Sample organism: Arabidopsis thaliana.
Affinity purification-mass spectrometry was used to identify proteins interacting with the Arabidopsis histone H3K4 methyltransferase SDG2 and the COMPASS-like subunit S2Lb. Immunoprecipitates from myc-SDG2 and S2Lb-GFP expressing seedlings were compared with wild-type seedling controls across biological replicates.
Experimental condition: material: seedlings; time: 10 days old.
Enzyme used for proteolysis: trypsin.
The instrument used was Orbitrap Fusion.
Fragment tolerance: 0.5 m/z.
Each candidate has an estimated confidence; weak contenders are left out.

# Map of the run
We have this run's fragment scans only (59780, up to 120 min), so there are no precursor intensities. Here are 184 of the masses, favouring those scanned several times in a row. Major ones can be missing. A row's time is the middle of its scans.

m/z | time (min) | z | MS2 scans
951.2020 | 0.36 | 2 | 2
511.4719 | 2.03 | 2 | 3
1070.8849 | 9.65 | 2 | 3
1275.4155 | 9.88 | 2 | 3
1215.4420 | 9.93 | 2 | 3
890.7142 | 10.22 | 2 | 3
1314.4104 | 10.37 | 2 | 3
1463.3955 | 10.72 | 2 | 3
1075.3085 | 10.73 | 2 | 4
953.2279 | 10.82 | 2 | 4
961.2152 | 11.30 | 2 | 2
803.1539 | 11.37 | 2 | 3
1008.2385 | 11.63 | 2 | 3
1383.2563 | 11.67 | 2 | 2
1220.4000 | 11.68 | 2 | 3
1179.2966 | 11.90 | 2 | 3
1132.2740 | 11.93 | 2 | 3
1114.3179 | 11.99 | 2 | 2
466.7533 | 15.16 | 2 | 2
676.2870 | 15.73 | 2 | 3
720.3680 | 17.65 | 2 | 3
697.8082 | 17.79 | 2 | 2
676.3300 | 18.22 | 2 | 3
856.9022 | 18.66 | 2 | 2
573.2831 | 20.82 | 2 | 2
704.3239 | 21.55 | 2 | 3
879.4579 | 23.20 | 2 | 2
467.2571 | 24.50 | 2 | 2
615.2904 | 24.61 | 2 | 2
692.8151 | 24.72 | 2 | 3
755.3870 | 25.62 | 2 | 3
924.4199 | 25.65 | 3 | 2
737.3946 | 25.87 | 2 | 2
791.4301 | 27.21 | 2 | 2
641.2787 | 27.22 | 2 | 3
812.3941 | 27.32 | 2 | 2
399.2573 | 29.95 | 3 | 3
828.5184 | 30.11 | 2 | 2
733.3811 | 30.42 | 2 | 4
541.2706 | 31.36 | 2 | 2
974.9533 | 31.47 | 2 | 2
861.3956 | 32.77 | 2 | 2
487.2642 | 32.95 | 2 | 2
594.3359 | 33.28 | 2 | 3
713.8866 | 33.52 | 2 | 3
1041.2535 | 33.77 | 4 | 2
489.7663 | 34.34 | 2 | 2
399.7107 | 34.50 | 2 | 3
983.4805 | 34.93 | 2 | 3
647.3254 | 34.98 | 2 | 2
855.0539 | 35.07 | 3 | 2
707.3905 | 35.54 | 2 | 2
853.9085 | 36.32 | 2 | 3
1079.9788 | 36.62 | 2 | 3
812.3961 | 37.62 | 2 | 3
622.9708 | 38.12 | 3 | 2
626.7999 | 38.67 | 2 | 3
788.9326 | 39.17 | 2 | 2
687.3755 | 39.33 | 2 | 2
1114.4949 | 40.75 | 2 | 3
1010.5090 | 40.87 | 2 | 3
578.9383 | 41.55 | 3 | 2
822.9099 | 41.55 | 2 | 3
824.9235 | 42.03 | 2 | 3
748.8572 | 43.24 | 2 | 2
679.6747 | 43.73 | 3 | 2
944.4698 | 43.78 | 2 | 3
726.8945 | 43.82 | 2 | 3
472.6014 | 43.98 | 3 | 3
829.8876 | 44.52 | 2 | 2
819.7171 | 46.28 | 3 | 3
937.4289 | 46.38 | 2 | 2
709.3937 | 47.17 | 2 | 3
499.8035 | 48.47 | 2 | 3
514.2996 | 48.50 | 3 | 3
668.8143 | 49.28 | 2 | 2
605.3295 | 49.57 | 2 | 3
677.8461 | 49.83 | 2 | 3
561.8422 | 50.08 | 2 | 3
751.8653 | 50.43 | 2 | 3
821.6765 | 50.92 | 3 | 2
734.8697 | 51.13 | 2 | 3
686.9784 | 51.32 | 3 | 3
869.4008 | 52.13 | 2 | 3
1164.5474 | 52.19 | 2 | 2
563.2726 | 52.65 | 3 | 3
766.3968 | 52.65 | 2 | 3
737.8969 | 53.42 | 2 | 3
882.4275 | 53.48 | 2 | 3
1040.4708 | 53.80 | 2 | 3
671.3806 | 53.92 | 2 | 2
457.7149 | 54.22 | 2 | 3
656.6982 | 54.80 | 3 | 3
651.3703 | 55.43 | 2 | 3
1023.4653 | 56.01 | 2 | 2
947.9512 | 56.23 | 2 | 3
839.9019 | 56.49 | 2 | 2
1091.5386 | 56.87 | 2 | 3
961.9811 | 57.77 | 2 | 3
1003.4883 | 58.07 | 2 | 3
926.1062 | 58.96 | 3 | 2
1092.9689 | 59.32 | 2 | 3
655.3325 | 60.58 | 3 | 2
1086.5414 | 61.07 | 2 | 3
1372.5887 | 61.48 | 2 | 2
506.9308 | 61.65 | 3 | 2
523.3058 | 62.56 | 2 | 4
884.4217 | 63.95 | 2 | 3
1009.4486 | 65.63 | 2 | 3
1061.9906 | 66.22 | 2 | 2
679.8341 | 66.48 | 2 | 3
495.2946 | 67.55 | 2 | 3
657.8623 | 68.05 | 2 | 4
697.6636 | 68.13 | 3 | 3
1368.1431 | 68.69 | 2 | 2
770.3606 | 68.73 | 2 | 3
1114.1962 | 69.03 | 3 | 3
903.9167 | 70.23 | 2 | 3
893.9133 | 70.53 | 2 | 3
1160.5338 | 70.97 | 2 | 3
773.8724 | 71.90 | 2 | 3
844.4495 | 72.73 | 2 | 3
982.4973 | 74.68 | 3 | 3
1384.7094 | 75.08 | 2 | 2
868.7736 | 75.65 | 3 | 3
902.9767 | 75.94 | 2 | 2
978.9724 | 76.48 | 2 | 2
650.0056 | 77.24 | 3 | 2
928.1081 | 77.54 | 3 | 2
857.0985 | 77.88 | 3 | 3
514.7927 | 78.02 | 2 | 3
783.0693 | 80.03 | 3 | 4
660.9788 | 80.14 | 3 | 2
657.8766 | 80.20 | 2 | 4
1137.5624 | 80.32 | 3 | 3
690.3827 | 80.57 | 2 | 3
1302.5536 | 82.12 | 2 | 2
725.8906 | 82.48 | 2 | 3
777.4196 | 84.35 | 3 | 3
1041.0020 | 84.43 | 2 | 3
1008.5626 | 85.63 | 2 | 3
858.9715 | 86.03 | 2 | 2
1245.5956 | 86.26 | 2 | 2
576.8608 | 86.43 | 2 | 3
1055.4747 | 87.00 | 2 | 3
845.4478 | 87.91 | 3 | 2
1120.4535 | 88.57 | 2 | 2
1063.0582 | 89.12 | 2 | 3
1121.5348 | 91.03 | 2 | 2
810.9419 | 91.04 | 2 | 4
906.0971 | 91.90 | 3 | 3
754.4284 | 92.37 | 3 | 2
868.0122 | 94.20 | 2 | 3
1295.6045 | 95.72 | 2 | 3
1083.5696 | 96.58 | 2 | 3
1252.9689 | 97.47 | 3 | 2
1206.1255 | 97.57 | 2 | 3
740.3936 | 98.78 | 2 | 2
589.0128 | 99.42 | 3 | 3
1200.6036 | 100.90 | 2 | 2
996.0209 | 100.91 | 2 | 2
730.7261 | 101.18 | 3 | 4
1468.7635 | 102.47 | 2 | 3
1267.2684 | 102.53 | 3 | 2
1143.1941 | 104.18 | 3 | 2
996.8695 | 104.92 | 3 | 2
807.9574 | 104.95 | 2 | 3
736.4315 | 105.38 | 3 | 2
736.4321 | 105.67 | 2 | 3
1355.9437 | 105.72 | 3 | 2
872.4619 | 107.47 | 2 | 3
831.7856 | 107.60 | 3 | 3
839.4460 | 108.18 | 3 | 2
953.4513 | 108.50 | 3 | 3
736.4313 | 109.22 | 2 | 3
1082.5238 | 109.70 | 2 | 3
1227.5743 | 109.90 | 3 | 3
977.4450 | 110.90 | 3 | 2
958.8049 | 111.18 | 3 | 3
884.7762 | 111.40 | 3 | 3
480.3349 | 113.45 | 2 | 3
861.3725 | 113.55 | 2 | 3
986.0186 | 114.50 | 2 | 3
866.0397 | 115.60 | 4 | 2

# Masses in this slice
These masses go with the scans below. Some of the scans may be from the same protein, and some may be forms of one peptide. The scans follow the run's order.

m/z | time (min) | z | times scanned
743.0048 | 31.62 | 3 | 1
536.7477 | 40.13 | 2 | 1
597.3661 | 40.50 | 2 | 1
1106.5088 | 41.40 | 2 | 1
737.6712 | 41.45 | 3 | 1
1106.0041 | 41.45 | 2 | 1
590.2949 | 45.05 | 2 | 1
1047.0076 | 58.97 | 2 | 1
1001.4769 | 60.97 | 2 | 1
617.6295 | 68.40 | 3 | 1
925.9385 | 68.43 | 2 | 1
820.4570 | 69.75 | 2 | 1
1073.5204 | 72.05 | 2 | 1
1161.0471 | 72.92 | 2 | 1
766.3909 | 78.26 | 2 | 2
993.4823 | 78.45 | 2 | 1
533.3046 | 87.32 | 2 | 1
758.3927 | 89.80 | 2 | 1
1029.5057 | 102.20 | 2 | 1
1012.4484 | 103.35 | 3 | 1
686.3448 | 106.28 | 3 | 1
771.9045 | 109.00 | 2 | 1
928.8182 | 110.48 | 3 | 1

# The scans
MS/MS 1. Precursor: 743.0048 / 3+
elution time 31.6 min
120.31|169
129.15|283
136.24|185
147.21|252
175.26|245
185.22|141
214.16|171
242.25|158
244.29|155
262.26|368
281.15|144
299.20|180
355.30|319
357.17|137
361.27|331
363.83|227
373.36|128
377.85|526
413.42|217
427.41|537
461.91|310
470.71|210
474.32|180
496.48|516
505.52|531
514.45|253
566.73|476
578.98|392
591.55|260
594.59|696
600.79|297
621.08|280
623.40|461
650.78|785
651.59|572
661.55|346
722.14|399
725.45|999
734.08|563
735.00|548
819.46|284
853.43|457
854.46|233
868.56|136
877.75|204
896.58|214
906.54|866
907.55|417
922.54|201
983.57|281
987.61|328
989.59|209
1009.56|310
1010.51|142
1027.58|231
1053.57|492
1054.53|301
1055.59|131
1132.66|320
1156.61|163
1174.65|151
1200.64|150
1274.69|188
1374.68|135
Likeliest peptide: GTHSHAYVSSFM(+15.99)STDEIVDK
Confidence: high
From: Nicotinate phosphoribosyltransferase 2 (NAPRT2, Q84WV8)
Fragment assignments:
* 147.21 = y1
* 262.26 = y2
* 361.27 = y3
* 474.32 = y4
* 819.46 = y7
* 906.54 = y8
* 1053.57 = y9
* 1200.64 = y10
* 600.79 = y10++
* 1374.68 = y12
* 377.85 = b7++
* 853.43 = b8
* 427.41 = b8++
* 1027.58 = b10
* 514.45 = b10++
* 1174.65 = b11
* 661.55 = b12++
* 877.75 = b16++
* 623.40 = b17+++
* 983.57 = b18++
* 129.15 = y1-H2O
* 244.29 = y2-H2O
* 922.54 = b9-H2O
* 1009.56 = b10-H2O
* 505.52 = b10-H2O++
* 1156.61 = b11-H2O
* 578.98 = b11-H2O++
* 868.56 = b16-H2O++
* 136.24 = Imm-Y
* 907.55 = y8 13C
* 1010.51 = b10-H2O 13C
* 1054.53 = y9 13C

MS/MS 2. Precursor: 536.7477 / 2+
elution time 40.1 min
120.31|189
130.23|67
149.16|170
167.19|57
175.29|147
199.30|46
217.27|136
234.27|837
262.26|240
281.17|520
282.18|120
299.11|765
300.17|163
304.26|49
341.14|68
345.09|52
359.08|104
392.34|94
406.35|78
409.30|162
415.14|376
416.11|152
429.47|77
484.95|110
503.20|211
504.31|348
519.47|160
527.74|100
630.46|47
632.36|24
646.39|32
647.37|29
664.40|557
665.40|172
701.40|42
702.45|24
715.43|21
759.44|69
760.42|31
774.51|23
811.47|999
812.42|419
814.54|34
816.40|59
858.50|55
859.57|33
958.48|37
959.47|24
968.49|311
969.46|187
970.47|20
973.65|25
Likeliest peptide: NFFC(+57.02)TVER
Confidence: high
From: Nicotinate phosphoribosyltransferase 2 (NAPRT2, Q84WV8)
Fragment assignments:
* 175.29 = y1
* 304.26 = y2
* 504.31 = y4
* 664.40 = y5
* 811.47 = y6
* 406.35 = y6++
* 958.48 = y7
* 262.26 = b2
* 409.30 = b3
* 646.39 = y5-H2O
* 392.34 = b3-NH3
* 234.27 = a2
* 527.74 = prec-H2O++
* 120.31 = Imm-F
* 665.40 = y5 13C
* 812.42 = y6 13C
* 959.47 = y7 13C

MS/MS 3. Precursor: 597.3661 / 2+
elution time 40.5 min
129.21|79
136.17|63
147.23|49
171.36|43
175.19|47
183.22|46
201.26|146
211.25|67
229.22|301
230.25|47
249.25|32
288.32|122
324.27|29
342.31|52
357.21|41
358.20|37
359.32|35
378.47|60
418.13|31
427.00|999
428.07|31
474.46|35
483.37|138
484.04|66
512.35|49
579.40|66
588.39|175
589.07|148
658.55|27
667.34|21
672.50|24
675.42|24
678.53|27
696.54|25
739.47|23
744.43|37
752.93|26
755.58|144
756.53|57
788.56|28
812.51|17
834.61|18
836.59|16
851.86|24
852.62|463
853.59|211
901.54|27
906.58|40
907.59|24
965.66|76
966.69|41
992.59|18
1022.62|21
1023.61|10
Likeliest peptide: EVLPPLKEIR
Confidence: high
From: Nicotinate phosphoribosyltransferase 2 (NAPRT2, Q84WV8)
Fragment assignments:
* 175.19 = y1
* 288.32 = y2
* 658.55 = y5
* 755.58 = y6
* 378.47 = y6++
* 852.62 = y7
* 427.00 = y7++
* 965.66 = y8
* 483.37 = y8++
* 229.22 = b2
* 342.31 = b3
* 906.58 = b8
* 834.61 = y7-H2O
* 211.25 = b2-H2O
* 324.27 = b3-H2O
* 201.26 = a2
* 588.39 = prec-H2O++
* 756.53 = y6 13C
* 853.59 = y7 13C
* 907.59 = b8 13C
* 966.69 = y8 13C

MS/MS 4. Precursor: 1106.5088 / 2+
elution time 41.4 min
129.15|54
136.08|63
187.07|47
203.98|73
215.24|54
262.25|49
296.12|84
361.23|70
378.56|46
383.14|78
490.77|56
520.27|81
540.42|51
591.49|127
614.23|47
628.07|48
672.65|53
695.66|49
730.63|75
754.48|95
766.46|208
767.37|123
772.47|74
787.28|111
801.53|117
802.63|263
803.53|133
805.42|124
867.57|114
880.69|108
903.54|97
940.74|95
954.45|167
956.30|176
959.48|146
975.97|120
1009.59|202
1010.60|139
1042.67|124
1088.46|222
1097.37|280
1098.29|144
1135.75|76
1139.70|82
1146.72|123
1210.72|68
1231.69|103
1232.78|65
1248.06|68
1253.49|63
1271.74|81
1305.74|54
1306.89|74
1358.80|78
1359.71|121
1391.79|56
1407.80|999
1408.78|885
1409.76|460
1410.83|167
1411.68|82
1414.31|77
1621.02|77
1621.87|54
Likeliest peptide: GTHSHAYVSSFMSTDEIVDK with an M+1 precursor
Confidence: high
From: Nicotinate phosphoribosyltransferase 2 (NAPRT2, Q84WV8)
Fragment assignments:
* 262.25 = y2
* 361.23 = y3
* 1271.74 = y11
* 1358.80 = y12
* 296.12 = b3
* 383.14 = b4
* 520.27 = b5
* 591.49 = b6
* 754.48 = b7
* 1305.74 = b12
* 129.15 = y1-H2O
* 801.53 = y7-H2O
* 1253.49 = y11-H2O
* 1009.59 = b10-H2O
* 136.08 = Imm-Y
* 1010.60 = b10-H2O 13C

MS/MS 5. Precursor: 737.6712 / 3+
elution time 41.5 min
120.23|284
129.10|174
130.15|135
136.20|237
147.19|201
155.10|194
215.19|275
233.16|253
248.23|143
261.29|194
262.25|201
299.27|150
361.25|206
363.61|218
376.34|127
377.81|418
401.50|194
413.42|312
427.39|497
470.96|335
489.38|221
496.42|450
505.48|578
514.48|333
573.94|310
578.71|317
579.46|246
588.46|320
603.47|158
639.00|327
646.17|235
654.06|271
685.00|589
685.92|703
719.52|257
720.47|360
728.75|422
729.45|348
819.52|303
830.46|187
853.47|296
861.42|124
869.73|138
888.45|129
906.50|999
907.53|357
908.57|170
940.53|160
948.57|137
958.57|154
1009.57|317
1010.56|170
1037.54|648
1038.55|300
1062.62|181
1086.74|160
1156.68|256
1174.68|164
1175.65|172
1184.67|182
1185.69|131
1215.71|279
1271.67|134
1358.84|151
Relative to scan 1, the neutral mass is about 16.00 Da lighter. The peaks in common include scan 1's b8++, b10++, b11, y1, y2, y3, y7 and y8. Moved by the same mass, divided by the ion's charge: scan 1's b16++ to 869.73, y9 to 1037.54, y10 to 1184.67, y12 to 1358.84.
Likeliest peptide: GTHSHAYVSSFMSTDEIVDK
Confidence: high
From: Nicotinate phosphoribosyltransferase 2 (NAPRT2, Q84WV8)
Fragment assignments:
* 147.19 = y1
* 262.25 = y2
* 361.25 = y3
* 603.47 = y5
* 819.52 = y7
* 906.50 = y8
* 1037.54 = y9
* 1184.67 = y10
* 1271.67 = y11
* 1358.84 = y12
* 729.45 = y13++
* 958.57 = y17++
* 685.00 = y18+++
* 377.81 = b7++
* 853.47 = b8
* 427.39 = b8++
* 940.53 = b9
* 470.96 = b9++
* 514.48 = b10++
* 1174.68 = b11
* 869.73 = b16++
* 129.10 = y1-H2O
* 888.45 = y8-H2O
* 505.48 = b10-H2O++
* 120.23 = Imm-F
* 136.20 = Imm-Y
* 907.53 = y8 13C
* 1038.55 = y9 13C
* 1185.69 = y10 13C

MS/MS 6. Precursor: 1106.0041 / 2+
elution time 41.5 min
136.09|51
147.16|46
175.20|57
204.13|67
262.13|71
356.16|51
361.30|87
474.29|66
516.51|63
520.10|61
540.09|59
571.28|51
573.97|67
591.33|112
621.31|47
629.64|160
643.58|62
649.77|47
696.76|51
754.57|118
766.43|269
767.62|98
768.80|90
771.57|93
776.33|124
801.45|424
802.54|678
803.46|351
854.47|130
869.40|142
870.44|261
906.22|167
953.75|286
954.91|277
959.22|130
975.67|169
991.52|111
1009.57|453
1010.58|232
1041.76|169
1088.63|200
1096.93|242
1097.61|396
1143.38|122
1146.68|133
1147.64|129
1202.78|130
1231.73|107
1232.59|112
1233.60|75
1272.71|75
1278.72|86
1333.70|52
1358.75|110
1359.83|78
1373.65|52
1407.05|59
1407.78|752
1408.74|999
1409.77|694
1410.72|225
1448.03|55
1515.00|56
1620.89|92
The same neutral mass as scan 5, at another charge and at about the same time. Shared peaks include scan 5's b16++, y1, y2, y3 and y12.
Likeliest peptide: GTHSHAYVSSFMSTDEIVDK
Confidence: high
From: Nicotinate phosphoribosyltransferase 2 (NAPRT2, Q84WV8)
Fragment assignments:
* 147.16 = y1
* 262.13 = y2
* 361.30 = y3
* 474.29 = y4
* 1358.75 = y12
* 1620.89 = y14
* 520.10 = b5
* 591.33 = b6
* 754.57 = b7
* 696.76 = b13++
* 869.40 = b16++
* 975.67 = b18++
* 801.45 = y7-H2O
* 1009.57 = b10-H2O
* 906.22 = y8 or y16-H2O++
* 1096.93 = prec-H2O++
* 136.09 = Imm-Y
* 1010.58 = b10-H2O 13C
* 1359.83 = y12 13C

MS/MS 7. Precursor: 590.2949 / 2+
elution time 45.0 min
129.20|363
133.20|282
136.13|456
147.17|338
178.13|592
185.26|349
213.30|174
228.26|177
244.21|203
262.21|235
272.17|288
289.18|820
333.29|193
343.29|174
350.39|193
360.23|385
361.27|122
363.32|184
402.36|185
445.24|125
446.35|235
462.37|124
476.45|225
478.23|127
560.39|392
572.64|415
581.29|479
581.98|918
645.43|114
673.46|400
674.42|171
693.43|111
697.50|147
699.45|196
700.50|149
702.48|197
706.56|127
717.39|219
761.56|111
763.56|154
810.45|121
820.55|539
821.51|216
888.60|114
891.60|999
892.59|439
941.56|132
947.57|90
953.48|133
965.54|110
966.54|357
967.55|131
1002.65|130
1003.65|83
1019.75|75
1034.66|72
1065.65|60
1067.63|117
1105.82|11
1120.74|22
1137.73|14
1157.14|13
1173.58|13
Likeliest peptide: C(+57.02)QAFINLADK
Confidence: high
From: NDR1/HIN1-like protein 12 (NHL12, Q9SJ54)
Fragment assignments:
* 147.17 = y1
* 262.21 = y2
* 333.29 = y3
* 446.35 = y4
* 560.39 = y5
* 673.46 = y6
* 820.55 = y7
* 891.60 = y8
* 1019.75 = y9
* 289.18 = b2
* 360.23 = b3
* 129.20 = y1-H2O
* 244.21 = y2-H2O
* 1002.65 = y9-NH3
* 272.17 = b2-NH3
* 343.29 = b3-NH3
* 717.39 = b6-NH3
* 133.20 = a1
* 581.29 = prec-H2O++
* 361.27 = b3 13C
* 674.42 = y6 13C
* 821.51 = y7 13C
* 892.59 = y8 13C
* 1003.65 = y9-NH3 13C

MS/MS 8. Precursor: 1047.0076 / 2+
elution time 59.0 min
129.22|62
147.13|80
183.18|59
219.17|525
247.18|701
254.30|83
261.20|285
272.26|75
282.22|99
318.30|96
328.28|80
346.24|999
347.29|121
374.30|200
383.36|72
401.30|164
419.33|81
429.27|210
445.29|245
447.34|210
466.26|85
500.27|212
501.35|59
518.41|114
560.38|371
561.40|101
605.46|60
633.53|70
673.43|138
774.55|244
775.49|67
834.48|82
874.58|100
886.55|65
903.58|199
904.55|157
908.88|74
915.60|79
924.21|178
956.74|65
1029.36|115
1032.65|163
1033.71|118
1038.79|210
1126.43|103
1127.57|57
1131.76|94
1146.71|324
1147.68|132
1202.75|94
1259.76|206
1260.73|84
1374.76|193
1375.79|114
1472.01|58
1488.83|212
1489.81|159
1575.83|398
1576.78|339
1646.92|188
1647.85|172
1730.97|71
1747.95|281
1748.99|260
Likeliest peptide: M(+15.99)VVTASNDLNEETIDALNK
Confidence: high
From: Nicotinate phosphoribosyltransferase 2 (NAPRT2, Q84WV8)
Fragment assignments:
* 147.13 = y1
* 261.20 = y2
* 374.30 = y3
* 445.29 = y4
* 560.38 = y5
* 673.43 = y6
* 774.55 = y7
* 903.58 = y8
* 1032.65 = y9
* 1146.71 = y10
* 1259.76 = y11
* 1374.76 = y12
* 1488.83 = y13
* 1575.83 = y14
* 1646.92 = y15
* 1747.95 = y16
* 874.58 = y16++
* 924.21 = y17++
* 247.18 = b2
* 346.24 = b3
* 447.34 = b4
* 518.41 = b5
* 605.46 = b6
* 834.48 = b8
* 129.22 = y1-H2O
* 886.55 = y8-NH3
* 1730.97 = y16-NH3
* 328.28 = b3-H2O
* 429.27 = b4-H2O
* 500.27 = b5-H2O
* 219.17 = a2
* 318.30 = a3
* 419.33 = a4
* 561.40 = y5 13C
* 775.49 = y7 13C
* 1033.71 = y9 13C
* 1147.68 = y10 13C
* 1260.73 = y11 13C
* 1375.79 = y12 13C
* 1489.81 = y13 13C
* 1576.78 = y14 13C
* 1647.85 = y15 13C
* 1748.99 = y16 13C

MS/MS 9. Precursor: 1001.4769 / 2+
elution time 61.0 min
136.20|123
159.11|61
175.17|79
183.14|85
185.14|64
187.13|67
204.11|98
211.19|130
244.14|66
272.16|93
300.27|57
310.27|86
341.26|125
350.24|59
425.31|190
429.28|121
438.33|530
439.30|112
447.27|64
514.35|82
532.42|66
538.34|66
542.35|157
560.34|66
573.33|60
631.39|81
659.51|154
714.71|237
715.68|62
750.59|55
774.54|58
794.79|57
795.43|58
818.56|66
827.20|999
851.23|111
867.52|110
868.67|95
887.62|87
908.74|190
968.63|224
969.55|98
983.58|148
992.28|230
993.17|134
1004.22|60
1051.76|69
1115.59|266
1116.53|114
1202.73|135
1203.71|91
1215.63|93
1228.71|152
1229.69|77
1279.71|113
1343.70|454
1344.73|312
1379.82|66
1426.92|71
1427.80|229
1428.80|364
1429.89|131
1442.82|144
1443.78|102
Likeliest peptide: EGYPLVDIM(+15.99)TGENEPPPK
Confidence: high
From: Nicotinate phosphoribosyltransferase 2 (NAPRT2, Q84WV8) (or a close relative)
Fragment assignments:
* 244.14 = y2
* 341.26 = y3
* 438.33 = y4
* 867.52 = y8
* 968.63 = y9
* 1115.59 = y10
* 1228.71 = y11
* 1343.70 = y12
* 1442.82 = y13
* 827.20 = y15++
* 908.74 = y16++
* 187.13 = b2
* 350.24 = b3
* 447.27 = b4
* 560.34 = b5
* 659.51 = b6
* 774.54 = b7
* 887.62 = b8
* 429.28 = b4-H2O
* 542.35 = b5-H2O
* 159.11 = a2
* 532.42 = a5
* 631.39 = a6
* 136.20 = Imm-Y
* 439.30 = y4 13C
* 969.55 = y9 13C
* 1116.53 = y10 13C
* 1229.69 = y11 13C
* 1344.73 = y12 13C
* 1443.78 = y13 13C

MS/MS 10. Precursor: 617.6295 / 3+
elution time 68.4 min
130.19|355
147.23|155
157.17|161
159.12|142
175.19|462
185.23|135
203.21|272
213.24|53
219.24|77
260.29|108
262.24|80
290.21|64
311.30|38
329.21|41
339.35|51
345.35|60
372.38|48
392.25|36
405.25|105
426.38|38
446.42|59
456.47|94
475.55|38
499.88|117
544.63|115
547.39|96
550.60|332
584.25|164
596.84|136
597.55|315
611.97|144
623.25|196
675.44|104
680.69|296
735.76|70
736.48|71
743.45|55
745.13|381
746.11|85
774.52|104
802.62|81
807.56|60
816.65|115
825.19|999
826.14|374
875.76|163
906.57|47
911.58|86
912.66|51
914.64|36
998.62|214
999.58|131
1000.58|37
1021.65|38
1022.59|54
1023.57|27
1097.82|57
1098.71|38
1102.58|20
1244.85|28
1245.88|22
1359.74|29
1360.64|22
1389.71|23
Likeliest peptide: TTC(+57.02)EDFVSHVQTWLK
Confidence: high
From: Nicotinate phosphoribosyltransferase 2 (NAPRT2, Q84WV8)
Fragment assignments:
* 147.23 = y1
* 260.29 = y2
* 446.42 = y3
* 547.39 = y4
* 675.44 = y5
* 774.52 = y6
* 911.58 = y7
* 456.47 = y7++
* 998.62 = y8
* 499.88 = y8++
* 1097.82 = y9
* 1244.85 = y10
* 623.25 = y10++
* 1359.74 = y11
* 680.69 = y11++
* 745.13 = y12++
* 825.19 = y13++
* 550.60 = y13+++
* 875.76 = y14++
* 584.25 = y14+++
* 203.21 = b2
* 130.19 = y1-NH3
* 185.23 = b2-H2O
* 345.35 = b3-H2O
* 175.19 = a2
* 611.97 = prec-H2O+++
* 159.12 = Imm-W
* 912.66 = y7 13C
* 999.58 = y8 13C
* 1098.71 = y9 13C
* 1245.88 = y10 13C
* 1360.64 = y11 13C

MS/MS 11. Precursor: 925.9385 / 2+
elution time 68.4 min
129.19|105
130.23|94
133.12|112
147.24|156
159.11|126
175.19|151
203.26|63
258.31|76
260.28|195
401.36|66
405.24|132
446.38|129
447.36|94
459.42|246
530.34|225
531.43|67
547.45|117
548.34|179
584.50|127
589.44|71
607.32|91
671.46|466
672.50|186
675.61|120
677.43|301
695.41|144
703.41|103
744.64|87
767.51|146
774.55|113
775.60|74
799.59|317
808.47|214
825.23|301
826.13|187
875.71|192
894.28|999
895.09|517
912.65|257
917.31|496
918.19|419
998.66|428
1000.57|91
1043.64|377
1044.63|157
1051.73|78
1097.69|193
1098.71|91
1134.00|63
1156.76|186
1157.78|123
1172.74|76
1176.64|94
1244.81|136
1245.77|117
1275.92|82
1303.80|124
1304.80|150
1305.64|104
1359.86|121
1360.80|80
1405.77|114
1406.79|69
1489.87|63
The same neutral mass as scan 10, in a different charge state and at about the same time. Shared peaks include that scan's y5, y6, y8, y9, y10, y11, y13++ and y14++.
Likeliest peptide: TTC(+57.02)EDFVSHVQTWLK
Confidence: high
From: Nicotinate phosphoribosyltransferase 2 (NAPRT2, Q84WV8)
Fragment assignments:
* 147.24 = y1
* 260.28 = y2
* 446.38 = y3
* 547.45 = y4
* 675.61 = y5
* 774.55 = y6
* 998.66 = y8
* 1097.69 = y9
* 1244.81 = y10
* 1359.86 = y11
* 825.23 = y13++
* 875.71 = y14++
* 203.26 = b2
* 607.32 = b5
* 1176.64 = b10
* 1304.80 = b11
* 1405.77 = b12
* 703.41 = b12++
* 129.19 = y1-H2O
* 671.46 = y11-H2O++
* 589.44 = b5-H2O
* 175.19 = a2
* 530.34 = y4-NH3 or b9-H2O++
* 917.31 = prec-H2O++
* 159.11 = Imm-W
* 1098.71 = y9 13C
* 1245.77 = y10 13C
* 1305.64 = b11 13C
* 1360.80 = y11 13C
* 1406.79 = b12 13C

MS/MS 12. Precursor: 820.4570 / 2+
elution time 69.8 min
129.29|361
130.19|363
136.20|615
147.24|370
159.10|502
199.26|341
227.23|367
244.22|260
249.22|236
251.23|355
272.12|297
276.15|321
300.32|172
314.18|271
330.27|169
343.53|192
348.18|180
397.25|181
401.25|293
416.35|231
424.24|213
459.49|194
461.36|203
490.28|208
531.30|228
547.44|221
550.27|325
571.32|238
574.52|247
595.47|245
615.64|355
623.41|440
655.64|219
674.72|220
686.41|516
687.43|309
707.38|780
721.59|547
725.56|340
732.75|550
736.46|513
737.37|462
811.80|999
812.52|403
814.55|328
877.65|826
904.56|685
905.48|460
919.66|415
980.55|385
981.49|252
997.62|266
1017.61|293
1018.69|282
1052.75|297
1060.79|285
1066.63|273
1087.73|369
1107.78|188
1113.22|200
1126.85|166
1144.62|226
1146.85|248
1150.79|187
Likeliest peptide: ILSDGHLPFIGLTEK
Confidence: high
From: Nuclear pore complex protein NUP160 (NUP160, Q9C811)
Fragment assignments:
* 147.24 = y1
* 276.15 = y2
* 490.28 = y4
* 547.44 = y5
* 904.56 = y8
* 1017.61 = y9
* 707.38 = y13++
* 227.23 = b2
* 314.18 = b3
* 623.41 = b6
* 736.46 = b7
* 980.55 = b9
* 1150.79 = b11
* 199.26 = a2
* 401.25 = a4
* 595.47 = a6
* 811.80 = prec-H2O++
* 905.48 = y8 13C
* 981.49 = b9 13C

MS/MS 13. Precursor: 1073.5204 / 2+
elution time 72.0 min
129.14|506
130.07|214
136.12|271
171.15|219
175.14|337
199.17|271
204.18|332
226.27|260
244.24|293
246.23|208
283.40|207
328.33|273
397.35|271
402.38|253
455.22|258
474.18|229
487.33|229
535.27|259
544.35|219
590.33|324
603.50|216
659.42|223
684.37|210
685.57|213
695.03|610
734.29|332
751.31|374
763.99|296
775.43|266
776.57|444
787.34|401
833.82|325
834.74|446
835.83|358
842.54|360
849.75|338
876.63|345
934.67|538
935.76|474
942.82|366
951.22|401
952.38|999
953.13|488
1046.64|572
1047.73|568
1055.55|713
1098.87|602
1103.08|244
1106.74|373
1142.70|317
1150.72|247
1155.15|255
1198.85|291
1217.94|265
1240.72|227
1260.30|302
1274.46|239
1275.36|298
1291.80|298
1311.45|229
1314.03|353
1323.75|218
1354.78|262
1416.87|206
Likeliest peptide: KNPFGGEYTVFAGLEEC(+57.02)VK with an M+1 precursor
Confidence: low
From: Nicotinate phosphoribosyltransferase 2 (NAPRT2, Q84WV8), if the peptide is right
Fragment assignments:
* 246.23 = y2
* 535.27 = y4
* 952.38 = y17++
* 487.33 = b4
* 544.35 = b5
* 1240.72 = b11
* 1311.45 = b12
* 129.14 = y1-H2O
* 763.99 = y13-H2O++
* 226.27 = b2-NH3
* 136.12 = Imm-Y

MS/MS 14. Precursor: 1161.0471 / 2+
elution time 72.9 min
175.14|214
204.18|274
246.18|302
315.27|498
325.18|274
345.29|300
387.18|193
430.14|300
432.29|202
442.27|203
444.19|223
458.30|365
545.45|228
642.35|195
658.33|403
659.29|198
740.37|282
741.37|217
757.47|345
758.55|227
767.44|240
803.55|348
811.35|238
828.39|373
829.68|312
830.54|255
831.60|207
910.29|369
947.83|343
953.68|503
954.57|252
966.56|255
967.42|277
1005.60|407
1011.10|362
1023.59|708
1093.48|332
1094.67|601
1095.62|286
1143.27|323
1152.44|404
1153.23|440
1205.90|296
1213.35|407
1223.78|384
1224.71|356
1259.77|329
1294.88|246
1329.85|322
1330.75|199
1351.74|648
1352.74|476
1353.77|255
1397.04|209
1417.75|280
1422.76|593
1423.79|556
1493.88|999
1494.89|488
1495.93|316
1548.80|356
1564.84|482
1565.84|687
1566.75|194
Likeliest peptide: AENDLDVAAAQEAGYEESLVAR
Confidence: high
From: Delta-1-pyrroline-5-carboxylate synthase B (P5CSB, P54888)
Fragment assignments:
* 175.14 = y1
* 246.18 = y2
* 345.29 = y3
* 458.30 = y4
* 545.45 = y5
* 803.55 = y7
* 966.56 = y8
* 1023.59 = y9
* 1094.67 = y10
* 1223.78 = y11
* 1351.74 = y12
* 1422.76 = y13
* 1493.88 = y14
* 1564.84 = y15
* 315.27 = b3
* 430.14 = b4
* 658.33 = b6
* 757.47 = b7
* 828.39 = b8
* 740.37 = b7-NH3
* 811.35 = b8-NH3
* 1152.44 = prec-H2O++
* 659.29 = b6 13C
* 1095.62 = y10 13C
* 1224.71 = y11 13C
* 1352.74 = y12 13C
* 1423.79 = y13 13C
* 1494.89 = y14 13C

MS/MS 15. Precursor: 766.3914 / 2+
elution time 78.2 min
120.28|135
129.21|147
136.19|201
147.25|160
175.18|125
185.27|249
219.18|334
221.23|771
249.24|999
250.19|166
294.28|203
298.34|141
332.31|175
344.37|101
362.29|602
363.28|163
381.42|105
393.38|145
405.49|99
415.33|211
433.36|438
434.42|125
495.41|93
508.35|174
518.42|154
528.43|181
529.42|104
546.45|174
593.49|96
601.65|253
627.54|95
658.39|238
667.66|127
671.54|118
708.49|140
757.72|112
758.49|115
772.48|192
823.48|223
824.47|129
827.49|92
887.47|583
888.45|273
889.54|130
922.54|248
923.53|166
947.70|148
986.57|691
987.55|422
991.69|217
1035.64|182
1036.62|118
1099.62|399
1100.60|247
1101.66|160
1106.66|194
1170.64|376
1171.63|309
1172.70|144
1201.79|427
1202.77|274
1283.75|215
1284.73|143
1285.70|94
Likeliest peptide: TFLALVDTYDVM(+15.99)K
Confidence: high
From: Nicotinate phosphoribosyltransferase 2 (NAPRT2, Q84WV8)
Fragment assignments:
* 147.25 = y1
* 294.28 = y2
* 393.38 = y3
* 508.35 = y4
* 671.54 = y5
* 772.48 = y6
* 887.47 = y7
* 986.57 = y8
* 1099.62 = y9
* 1170.64 = y10
* 1283.75 = y11
* 249.24 = b2
* 362.29 = b3
* 433.36 = b4
* 546.45 = b5
* 129.21 = y1-H2O
* 344.37 = b3-H2O
* 415.33 = b4-H2O
* 528.43 = b5-H2O
* 627.54 = b6-H2O
* 221.23 = a2
* 518.42 = a5
* 757.72 = prec-H2O++
* 120.28 = Imm-F
* 136.19 = Imm-Y
* 363.28 = b3 13C
* 434.42 = b4 13C
* 888.45 = y7 13C
* 987.55 = y8 13C
* 1100.60 = y9 13C
* 1171.63 = y10 13C
* 1284.73 = y11 13C

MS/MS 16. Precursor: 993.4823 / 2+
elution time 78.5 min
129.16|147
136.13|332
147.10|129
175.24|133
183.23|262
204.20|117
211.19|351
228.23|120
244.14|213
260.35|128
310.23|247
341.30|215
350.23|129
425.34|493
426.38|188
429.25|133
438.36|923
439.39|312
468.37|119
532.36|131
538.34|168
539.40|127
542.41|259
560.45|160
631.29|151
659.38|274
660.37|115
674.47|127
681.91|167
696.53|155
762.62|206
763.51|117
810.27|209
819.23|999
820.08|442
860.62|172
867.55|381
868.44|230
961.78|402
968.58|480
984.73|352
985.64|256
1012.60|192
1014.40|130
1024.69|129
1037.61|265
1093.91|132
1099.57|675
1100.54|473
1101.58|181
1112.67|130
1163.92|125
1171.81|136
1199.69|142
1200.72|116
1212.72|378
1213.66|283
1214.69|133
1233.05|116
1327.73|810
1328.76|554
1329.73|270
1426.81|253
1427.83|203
Against scan 9, the neutral mass is about 15.99 Da lighter. Recurring here: that scan's b3, b5, b6, y2, y3, y4, y8 and y9. Moved by the same mass, divided by the ion's charge: scan 9's y10 to 1099.57, y11 to 1212.72, y12 to 1327.73, y13 to 1426.81, y15++ to 819.23.
Likeliest peptide: EGYPLVDIMTGENEPPPK
Confidence: high
From: Nicotinate phosphoribosyltransferase 2 (NAPRT2, Q84WV8) (or a close relative)
Fragment assignments:
* 147.10 = y1
* 244.14 = y2
* 341.30 = y3
* 438.36 = y4
* 867.55 = y8
* 968.58 = y9
* 1099.57 = y10
* 1212.72 = y11
* 1327.73 = y12
* 1426.81 = y13
* 819.23 = y15++
* 350.23 = b3
* 560.45 = b5
* 659.38 = b6
* 129.16 = y1-H2O
* 429.25 = b4-H2O
* 542.41 = b5-H2O
* 532.36 = a5
* 984.73 = prec-H2O++
* 136.13 = Imm-Y
* 439.39 = y4 13C
* 660.37 = b6 13C
* 868.44 = y8 13C
* 1100.54 = y10 13C
* 1213.66 = y11 13C
* 1328.76 = y12 13C
* 1427.83 = y13 13C

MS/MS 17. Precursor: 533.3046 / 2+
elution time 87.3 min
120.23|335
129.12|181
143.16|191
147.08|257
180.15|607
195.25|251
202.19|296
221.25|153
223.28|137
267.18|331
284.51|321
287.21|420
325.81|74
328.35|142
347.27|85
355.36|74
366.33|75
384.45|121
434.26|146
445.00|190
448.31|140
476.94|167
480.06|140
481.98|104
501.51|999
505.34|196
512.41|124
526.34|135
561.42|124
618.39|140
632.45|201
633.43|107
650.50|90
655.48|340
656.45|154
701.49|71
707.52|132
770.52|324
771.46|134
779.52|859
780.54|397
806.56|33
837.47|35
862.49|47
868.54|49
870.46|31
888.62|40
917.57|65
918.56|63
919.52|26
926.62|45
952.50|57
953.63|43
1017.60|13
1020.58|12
Likeliest peptide: (+26.02)-IM(+15.99)FALTSIK
Confidence: fairly high
From: Small ribosomal subunit protein uS13z/uS13y/uS13x (RPS18A, P34788)
Fragment assignments:
* 147.08 = y1
* 347.27 = y3
* 448.31 = y4
* 561.42 = y5
* 632.45 = y6
* 779.52 = y7
* 926.62 = y8
* 287.21 = b2
* 434.26 = b3
* 505.34 = b4
* 618.39 = b5
* 806.56 = b7
* 919.52 = b8
* 129.12 = y1-H2O
* 701.49 = b6-H2O
* 120.23 = Imm-F
* 633.43 = y6 13C
* 780.54 = y7 13C

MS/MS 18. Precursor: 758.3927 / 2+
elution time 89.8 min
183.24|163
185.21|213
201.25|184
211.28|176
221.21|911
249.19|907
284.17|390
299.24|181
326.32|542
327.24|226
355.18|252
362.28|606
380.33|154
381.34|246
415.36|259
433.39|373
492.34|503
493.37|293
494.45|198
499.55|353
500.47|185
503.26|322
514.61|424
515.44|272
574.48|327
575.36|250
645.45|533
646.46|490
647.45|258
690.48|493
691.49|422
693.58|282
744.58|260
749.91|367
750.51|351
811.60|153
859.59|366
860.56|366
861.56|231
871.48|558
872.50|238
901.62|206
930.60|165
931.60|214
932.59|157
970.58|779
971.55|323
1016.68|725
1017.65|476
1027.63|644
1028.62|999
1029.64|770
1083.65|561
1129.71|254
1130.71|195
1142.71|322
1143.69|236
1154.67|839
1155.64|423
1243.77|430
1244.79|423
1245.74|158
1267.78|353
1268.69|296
Against scan 15, this peptide measures about 16.00 Da lighter. The peaks in common include that scan's b2, b3 and b4. Moved by the same mass: scan 15's y4 to 492.34, y7 to 871.48, y8 to 970.58, y9 to 1083.65, y10 to 1154.67.
Likeliest peptide: TFLALVDTYDVMK
Confidence: high
From: Nicotinate phosphoribosyltransferase 2 (NAPRT2, Q84WV8)
Fragment assignments:
* 492.34 = y4
* 871.48 = y7
* 970.58 = y8
* 1083.65 = y9
* 1154.67 = y10
* 1267.78 = y11
* 249.19 = b2
* 362.28 = b3
* 433.39 = b4
* 645.45 = b6
* 861.56 = b8
* 415.36 = b4-H2O
* 221.21 = a2
* 872.50 = y7 13C
* 971.55 = y8 13C
* 1155.64 = y10 13C
* 1268.69 = y11 13C

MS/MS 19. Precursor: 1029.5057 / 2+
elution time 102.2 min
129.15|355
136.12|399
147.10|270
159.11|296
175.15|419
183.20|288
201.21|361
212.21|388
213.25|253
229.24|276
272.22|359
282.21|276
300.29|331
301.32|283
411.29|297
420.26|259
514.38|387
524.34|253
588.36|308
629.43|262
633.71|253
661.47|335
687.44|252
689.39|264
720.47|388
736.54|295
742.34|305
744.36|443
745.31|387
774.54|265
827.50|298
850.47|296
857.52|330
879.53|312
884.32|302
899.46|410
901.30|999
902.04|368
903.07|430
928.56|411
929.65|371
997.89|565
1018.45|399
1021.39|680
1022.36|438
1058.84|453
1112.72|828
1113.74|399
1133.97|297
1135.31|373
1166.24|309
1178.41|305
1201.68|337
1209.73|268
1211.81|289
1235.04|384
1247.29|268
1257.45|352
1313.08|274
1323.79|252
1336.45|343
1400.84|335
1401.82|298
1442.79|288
Likeliest peptide: SGIPNFC(+57.02)AVALALN(+0.98)DFGYK
Confidence: high
From: Nicotinate phosphoribosyltransferase 2 (NAPRT2, Q84WV8)
Fragment assignments:
* 147.10 = y1
* 514.38 = y4
* 629.43 = y5
* 744.36 = y6
* 857.52 = y7
* 928.56 = y8
* 1112.72 = y10
* 1211.81 = y11
* 1442.79 = y13
* 901.30 = y16++
* 1201.68 = b12
* 129.15 = y1-H2O
* 136.12 = Imm-Y
* 1113.74 = y10 13C

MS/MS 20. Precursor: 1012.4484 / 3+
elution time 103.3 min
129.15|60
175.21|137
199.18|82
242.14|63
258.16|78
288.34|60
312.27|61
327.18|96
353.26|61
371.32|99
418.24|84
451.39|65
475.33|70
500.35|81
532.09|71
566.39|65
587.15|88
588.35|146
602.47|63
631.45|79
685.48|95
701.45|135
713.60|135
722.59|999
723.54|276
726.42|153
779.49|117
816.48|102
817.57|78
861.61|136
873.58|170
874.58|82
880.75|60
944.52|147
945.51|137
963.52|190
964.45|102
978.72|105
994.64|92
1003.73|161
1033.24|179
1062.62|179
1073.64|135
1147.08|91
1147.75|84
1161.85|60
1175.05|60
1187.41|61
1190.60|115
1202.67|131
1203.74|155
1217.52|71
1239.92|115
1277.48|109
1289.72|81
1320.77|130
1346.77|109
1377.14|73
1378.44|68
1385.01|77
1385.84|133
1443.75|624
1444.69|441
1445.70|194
Likeliest peptide: LTDEEIDFVQEC(+57.02)LPGSEEAFC(+57.02)DYLR
Confidence: high
From: Nicotinate phosphoribosyltransferase 2 (NAPRT2, Q84WV8)
Fragment assignments:
* 175.21 = y1
* 288.34 = y2
* 451.39 = y3
* 566.39 = y4
* 726.42 = y5
* 873.58 = y6
* 944.52 = y7
* 1073.64 = y8
* 1202.67 = y9
* 1346.77 = y11
* 1443.75 = y12
* 722.59 = y12++
* 588.35 = b5
* 701.45 = b6
* 816.48 = b7
* 963.52 = b8
* 1062.62 = b9
* 1190.60 = b10
* 713.60 = y12-H2O++
* 978.72 = y16-H2O++
* 312.27 = b3-H2O
* 874.58 = y6 13C
* 964.45 = b8 13C
* 1444.69 = y12 13C

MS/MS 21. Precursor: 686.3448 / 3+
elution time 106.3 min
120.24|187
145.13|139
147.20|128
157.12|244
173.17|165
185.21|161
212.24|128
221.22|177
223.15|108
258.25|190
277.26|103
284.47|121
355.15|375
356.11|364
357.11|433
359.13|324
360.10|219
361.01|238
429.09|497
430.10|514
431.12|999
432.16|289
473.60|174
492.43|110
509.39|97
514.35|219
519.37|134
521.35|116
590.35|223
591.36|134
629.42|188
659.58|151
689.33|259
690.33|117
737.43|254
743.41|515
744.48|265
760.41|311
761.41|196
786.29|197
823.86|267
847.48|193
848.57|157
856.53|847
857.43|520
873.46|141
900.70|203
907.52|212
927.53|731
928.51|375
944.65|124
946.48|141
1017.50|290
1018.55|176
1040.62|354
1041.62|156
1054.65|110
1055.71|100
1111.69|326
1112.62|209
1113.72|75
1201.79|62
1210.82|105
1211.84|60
Against scan 19, this peptide measures about 0.98 Da lighter. The peaks in common include scan 19's b12, y1, y4 and y5.
Likeliest peptide: SGIPNFC(+57.02)AVALALNDFGYK
Confidence: high
From: Nicotinate phosphoribosyltransferase 2 (NAPRT2, Q84WV8)
Fragment assignments:
* 147.20 = y1
* 514.35 = y4
* 629.42 = y5
* 743.41 = y6
* 856.53 = y7
* 429.09 = y7++
* 927.53 = y8
* 1040.62 = y9
* 1111.69 = y10
* 1210.82 = y11
* 900.70 = y16++
* 145.13 = b2
* 258.25 = b3
* 355.15 = b4
* 847.48 = b8
* 946.48 = b9
* 1017.50 = b10
* 509.39 = b10++
* 1201.79 = b12
* 120.24 = Imm-F
* 744.48 = y6 13C
* 857.43 = y7 13C
* 928.51 = y8 13C
* 1018.55 = b10 13C
* 1041.62 = y9 13C
* 1112.62 = y10 13C
* 1211.84 = y11 13C

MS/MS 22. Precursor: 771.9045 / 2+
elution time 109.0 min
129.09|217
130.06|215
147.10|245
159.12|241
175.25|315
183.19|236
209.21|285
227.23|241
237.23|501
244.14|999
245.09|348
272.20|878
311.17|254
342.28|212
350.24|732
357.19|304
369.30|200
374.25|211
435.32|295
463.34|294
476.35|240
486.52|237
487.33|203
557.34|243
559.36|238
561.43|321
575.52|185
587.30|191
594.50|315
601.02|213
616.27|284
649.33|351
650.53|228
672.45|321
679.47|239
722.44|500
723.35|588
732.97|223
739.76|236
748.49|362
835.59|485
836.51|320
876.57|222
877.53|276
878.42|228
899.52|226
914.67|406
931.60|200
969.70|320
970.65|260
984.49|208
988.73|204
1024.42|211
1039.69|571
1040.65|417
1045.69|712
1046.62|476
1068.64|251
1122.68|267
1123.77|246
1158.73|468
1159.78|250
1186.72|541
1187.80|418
Likeliest peptide: DQIM(+15.99)GFISSIFLR
Confidence: high
From: Nuclear pore complex protein NUP160 (NUP160, Q9C811)
Fragment assignments:
* 175.25 = y1
* 435.32 = y3
* 722.44 = y6
* 835.59 = y7
* 1039.69 = y9
* 1186.72 = y10
* 244.14 = b2
* 357.19 = b3
* 561.43 = b5
* 227.23 = b2-NH3
* 476.35 = a4
* 836.51 = y7 13C
* 1040.65 = y9 13C
* 1187.80 = y10 13C

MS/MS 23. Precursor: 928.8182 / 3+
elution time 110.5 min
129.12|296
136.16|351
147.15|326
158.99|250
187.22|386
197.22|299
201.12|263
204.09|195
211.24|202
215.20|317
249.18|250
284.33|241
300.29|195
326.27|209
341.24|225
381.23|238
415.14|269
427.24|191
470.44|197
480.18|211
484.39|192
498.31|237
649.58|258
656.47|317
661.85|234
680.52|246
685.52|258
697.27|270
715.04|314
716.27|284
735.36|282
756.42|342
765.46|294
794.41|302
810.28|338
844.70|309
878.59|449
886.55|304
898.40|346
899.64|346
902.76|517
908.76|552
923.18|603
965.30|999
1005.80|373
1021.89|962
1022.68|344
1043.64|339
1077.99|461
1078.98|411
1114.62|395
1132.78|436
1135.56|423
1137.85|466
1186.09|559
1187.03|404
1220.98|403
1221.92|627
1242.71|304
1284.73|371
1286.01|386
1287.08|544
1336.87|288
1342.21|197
Likeliest peptide: LTEATNLLLEYMESFASSKPAEVLK
Confidence: high
From: Nuclear pore complex protein NUP160 (NUP160, Q9C811)
Fragment assignments:
* 147.15 = y1
* 656.47 = y6
* 480.18 = y9++
* 908.76 = y16++
* 965.30 = y17++
* 1021.89 = y18++
* 1077.99 = y19++
* 1135.56 = y20++
* 1186.09 = y21++
* 1220.98 = y22++
* 1286.01 = y23++
* 215.20 = b2
* 415.14 = b4
* 878.59 = b15++
* 129.12 = y1-H2O
* 341.24 = y3-H2O
* 470.44 = y4-H2O
* 197.22 = b2-H2O
* 326.27 = b3-H2O
* 498.31 = b5-H2O
* 187.22 = a2
* 697.27 = y13++ or b12++
* 923.18 = prec-H2O+++
* 136.16 = Imm-Y

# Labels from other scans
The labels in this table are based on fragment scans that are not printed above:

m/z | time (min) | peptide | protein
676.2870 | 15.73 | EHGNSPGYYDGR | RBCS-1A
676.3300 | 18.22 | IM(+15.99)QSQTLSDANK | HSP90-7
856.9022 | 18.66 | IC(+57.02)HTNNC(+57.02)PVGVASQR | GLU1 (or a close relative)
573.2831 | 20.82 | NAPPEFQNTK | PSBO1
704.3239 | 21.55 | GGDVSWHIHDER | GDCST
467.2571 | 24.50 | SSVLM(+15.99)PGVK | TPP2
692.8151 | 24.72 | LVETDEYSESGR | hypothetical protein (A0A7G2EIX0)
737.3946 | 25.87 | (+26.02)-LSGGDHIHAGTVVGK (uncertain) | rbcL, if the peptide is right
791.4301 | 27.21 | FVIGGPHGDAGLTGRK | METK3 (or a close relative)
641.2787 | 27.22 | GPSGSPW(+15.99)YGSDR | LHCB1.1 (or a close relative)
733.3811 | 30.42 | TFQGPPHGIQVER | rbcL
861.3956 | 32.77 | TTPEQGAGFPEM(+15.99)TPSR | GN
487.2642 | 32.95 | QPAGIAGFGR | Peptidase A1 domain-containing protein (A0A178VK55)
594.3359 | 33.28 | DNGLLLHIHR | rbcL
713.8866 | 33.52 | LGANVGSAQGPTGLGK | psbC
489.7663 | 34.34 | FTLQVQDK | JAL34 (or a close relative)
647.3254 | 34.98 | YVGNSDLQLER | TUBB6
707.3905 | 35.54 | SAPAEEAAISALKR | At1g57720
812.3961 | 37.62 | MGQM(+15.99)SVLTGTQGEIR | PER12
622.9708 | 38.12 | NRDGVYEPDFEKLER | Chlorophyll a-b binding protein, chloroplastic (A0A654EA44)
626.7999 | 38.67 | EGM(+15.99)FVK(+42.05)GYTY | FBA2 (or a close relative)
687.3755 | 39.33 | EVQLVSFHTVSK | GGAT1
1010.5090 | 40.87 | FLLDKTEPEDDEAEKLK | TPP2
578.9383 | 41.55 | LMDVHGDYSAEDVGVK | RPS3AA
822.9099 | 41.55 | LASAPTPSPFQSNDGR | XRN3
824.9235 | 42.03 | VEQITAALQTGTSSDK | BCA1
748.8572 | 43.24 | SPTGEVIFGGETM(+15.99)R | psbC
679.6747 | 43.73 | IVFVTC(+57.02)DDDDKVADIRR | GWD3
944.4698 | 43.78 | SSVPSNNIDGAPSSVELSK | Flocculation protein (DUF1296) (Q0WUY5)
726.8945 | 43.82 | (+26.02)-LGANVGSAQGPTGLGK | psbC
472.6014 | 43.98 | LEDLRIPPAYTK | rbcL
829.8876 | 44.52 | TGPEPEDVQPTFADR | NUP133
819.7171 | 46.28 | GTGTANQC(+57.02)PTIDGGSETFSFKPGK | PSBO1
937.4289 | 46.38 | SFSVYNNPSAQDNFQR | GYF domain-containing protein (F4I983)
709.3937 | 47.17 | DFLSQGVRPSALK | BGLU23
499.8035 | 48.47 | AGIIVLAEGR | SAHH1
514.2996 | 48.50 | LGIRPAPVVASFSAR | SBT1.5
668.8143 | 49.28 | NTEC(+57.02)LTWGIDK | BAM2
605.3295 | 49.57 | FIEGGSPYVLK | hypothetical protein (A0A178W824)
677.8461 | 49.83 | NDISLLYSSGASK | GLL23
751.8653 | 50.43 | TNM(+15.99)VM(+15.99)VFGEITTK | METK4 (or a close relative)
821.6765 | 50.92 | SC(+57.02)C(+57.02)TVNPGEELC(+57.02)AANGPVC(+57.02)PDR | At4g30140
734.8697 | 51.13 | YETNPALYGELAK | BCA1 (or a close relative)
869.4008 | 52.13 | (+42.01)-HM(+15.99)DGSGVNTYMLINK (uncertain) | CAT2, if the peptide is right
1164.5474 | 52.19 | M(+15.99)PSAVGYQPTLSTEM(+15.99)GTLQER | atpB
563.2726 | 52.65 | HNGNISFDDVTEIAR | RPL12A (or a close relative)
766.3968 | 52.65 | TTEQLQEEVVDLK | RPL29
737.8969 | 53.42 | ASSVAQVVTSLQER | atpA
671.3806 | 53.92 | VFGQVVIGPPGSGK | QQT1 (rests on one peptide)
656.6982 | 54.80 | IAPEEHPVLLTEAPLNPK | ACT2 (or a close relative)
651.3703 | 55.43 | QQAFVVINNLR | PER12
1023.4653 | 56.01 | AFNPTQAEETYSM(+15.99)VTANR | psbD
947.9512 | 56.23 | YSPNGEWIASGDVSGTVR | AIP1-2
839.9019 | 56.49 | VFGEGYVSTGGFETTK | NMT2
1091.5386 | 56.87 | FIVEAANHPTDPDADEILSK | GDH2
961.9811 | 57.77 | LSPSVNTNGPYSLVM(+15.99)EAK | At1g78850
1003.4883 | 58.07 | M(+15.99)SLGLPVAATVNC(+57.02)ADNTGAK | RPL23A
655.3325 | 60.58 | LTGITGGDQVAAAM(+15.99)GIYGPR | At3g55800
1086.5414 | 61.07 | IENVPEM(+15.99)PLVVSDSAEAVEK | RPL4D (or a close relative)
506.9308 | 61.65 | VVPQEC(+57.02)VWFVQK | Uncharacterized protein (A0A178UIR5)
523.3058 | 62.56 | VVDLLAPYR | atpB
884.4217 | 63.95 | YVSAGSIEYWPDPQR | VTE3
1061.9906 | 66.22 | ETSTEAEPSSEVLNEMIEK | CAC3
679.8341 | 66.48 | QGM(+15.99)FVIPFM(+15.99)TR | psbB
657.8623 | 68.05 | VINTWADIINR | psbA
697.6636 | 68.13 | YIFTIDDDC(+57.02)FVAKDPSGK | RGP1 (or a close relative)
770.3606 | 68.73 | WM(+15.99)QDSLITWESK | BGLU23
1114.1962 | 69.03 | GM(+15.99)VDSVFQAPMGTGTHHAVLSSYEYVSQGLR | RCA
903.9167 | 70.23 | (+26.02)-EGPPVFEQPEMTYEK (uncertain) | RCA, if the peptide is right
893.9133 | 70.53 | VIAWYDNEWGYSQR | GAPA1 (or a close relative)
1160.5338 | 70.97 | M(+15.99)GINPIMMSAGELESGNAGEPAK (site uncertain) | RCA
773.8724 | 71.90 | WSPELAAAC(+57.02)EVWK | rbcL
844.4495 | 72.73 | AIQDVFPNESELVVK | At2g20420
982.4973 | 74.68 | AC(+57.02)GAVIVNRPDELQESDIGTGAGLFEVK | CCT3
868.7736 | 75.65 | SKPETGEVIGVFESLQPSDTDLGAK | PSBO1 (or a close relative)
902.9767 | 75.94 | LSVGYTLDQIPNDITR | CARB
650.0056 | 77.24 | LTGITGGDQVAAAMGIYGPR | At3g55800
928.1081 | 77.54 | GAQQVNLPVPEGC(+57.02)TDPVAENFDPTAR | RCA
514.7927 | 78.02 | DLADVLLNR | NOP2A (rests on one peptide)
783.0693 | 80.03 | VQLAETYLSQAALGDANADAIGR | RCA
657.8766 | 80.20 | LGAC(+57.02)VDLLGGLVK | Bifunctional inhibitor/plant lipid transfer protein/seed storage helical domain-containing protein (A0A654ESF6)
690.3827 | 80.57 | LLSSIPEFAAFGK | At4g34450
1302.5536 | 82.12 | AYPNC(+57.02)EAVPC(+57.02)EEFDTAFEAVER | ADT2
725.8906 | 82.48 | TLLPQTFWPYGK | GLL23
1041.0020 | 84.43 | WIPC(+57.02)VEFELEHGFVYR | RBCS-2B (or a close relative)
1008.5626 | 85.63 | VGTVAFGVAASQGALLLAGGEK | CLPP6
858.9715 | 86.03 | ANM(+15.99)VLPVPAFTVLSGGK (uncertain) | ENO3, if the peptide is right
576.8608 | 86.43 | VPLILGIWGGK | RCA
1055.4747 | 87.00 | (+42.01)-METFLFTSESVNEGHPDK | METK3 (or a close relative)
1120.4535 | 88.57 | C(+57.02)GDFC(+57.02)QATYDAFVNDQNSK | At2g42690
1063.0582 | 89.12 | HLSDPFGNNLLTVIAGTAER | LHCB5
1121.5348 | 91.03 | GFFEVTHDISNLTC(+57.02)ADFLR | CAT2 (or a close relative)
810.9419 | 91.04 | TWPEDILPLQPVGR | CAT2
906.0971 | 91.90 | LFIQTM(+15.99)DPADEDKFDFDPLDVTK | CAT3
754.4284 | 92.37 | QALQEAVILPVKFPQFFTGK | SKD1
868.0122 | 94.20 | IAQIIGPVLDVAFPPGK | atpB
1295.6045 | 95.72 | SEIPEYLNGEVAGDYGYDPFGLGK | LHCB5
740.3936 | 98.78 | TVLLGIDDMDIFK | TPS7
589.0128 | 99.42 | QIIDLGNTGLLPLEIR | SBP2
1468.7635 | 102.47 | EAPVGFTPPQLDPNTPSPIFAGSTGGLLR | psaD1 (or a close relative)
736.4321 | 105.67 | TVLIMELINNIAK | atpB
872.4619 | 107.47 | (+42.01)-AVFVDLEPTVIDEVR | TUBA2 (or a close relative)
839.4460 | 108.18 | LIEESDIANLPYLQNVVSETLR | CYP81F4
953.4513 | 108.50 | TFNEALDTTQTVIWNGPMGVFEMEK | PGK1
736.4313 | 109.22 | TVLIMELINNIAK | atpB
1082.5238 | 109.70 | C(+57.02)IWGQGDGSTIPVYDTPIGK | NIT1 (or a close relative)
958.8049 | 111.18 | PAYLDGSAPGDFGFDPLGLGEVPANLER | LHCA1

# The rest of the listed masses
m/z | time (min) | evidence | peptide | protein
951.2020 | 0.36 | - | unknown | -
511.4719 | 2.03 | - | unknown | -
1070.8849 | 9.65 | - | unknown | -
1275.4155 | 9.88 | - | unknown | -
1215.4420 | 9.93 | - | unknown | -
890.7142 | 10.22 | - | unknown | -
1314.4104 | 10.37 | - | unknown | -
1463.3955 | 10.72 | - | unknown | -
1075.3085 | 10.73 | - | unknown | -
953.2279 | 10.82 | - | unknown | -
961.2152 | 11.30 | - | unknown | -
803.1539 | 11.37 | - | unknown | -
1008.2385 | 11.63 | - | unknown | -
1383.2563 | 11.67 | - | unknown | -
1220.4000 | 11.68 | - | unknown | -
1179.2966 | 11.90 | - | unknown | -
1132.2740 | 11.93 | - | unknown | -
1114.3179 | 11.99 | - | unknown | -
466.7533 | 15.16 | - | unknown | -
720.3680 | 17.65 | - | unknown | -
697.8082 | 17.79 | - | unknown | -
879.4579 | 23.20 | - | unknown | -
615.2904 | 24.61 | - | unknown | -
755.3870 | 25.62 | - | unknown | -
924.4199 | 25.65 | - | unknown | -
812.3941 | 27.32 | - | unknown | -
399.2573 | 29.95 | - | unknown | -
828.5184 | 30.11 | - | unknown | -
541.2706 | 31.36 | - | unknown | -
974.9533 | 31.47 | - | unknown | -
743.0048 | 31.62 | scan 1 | GTHSHAYVSSFM(+15.99)STDEIVDK | NAPRT2
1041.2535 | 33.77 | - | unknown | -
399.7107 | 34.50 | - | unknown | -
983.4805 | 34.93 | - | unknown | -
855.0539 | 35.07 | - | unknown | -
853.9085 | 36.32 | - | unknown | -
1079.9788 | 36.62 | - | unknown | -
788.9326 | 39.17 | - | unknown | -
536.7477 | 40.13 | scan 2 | NFFC(+57.02)TVER | NAPRT2
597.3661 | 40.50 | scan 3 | EVLPPLKEIR | NAPRT2
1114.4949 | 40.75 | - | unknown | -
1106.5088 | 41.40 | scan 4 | GTHSHAYVSSFMSTDEIVDK with an M+1 precursor | NAPRT2
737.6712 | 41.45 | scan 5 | GTHSHAYVSSFMSTDEIVDK | NAPRT2
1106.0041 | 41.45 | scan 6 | GTHSHAYVSSFMSTDEIVDK | NAPRT2
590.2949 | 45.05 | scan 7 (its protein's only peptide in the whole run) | C(+57.02)QAFINLADK | NHL12 (rests on one peptide)
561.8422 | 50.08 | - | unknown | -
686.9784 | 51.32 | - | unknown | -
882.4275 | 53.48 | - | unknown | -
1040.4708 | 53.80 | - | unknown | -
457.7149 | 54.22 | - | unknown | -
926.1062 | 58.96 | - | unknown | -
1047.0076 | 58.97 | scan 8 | M(+15.99)VVTASNDLNEETIDALNK | NAPRT2
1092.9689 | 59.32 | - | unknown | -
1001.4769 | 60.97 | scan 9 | EGYPLVDIM(+15.99)TGENEPPPK | NAPRT2 (or a close relative)
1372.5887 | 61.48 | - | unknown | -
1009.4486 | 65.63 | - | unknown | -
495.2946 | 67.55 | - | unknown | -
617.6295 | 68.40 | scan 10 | TTC(+57.02)EDFVSHVQTWLK | NAPRT2
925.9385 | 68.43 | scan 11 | TTC(+57.02)EDFVSHVQTWLK | NAPRT2
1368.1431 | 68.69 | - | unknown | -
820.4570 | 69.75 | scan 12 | ILSDGHLPFIGLTEK | NUP160
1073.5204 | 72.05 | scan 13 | KNPFGGEYTVFAGLEEC(+57.02)VK with an M+1 precursor (uncertain) | NAPRT2, if the peptide is right
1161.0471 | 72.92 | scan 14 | AENDLDVAAAQEAGYEESLVAR | P5CSB
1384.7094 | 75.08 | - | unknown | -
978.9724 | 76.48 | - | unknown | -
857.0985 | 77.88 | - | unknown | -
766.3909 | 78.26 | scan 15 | TFLALVDTYDVM(+15.99)K | NAPRT2
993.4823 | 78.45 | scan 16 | EGYPLVDIMTGENEPPPK | NAPRT2 (or a close relative)
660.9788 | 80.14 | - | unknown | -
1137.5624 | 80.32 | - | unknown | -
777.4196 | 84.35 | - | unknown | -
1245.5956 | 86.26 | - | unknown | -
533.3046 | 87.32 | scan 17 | (+26.02)-IM(+15.99)FALTSIK | RPS18A
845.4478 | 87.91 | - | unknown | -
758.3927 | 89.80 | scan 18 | TFLALVDTYDVMK | NAPRT2
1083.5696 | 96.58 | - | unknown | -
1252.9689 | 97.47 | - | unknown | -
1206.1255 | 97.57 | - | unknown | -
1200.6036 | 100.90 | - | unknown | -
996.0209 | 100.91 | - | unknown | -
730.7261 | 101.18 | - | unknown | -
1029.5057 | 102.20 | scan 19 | SGIPNFC(+57.02)AVALALN(+0.98)DFGYK | NAPRT2
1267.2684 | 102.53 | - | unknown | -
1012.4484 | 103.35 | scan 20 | LTDEEIDFVQEC(+57.02)LPGSEEAFC(+57.02)DYLR | NAPRT2
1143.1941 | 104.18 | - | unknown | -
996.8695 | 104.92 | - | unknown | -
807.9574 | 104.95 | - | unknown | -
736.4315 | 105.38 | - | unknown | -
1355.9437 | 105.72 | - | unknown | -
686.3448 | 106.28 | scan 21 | SGIPNFC(+57.02)AVALALNDFGYK | NAPRT2
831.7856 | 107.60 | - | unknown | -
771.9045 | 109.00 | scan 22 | DQIM(+15.99)GFISSIFLR | NUP160
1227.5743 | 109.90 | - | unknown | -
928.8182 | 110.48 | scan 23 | LTEATNLLLEYMESFASSKPAEVLK | NUP160
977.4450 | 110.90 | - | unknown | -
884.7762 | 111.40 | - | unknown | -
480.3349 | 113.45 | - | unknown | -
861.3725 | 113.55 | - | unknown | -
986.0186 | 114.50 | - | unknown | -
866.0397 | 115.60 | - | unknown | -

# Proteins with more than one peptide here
- Scans 1, 2, 3, 4, 5, 6, 8, 9, 10, 11, 15, 16, 18, 19, 20 and 21: 9 peptides of Nicotinate phosphoribosyltransferase 2 (NAPRT2, Q84WV8). These scans cover residues 82-106, 218-237, 246-260, 293-324, 344-351, 361-379, 441-458 and 499-508 of its 557 residues. 1 of the peptides could also come from a close relative. Scan 13 may belong here too.
- Scans 12, 22 and 23: 3 peptides of Nuclear pore complex protein NUP160 (NUP160, Q9C811). These scans cover residues 410-422, 1076-1090 and 1406-1430 of its 1495 residues.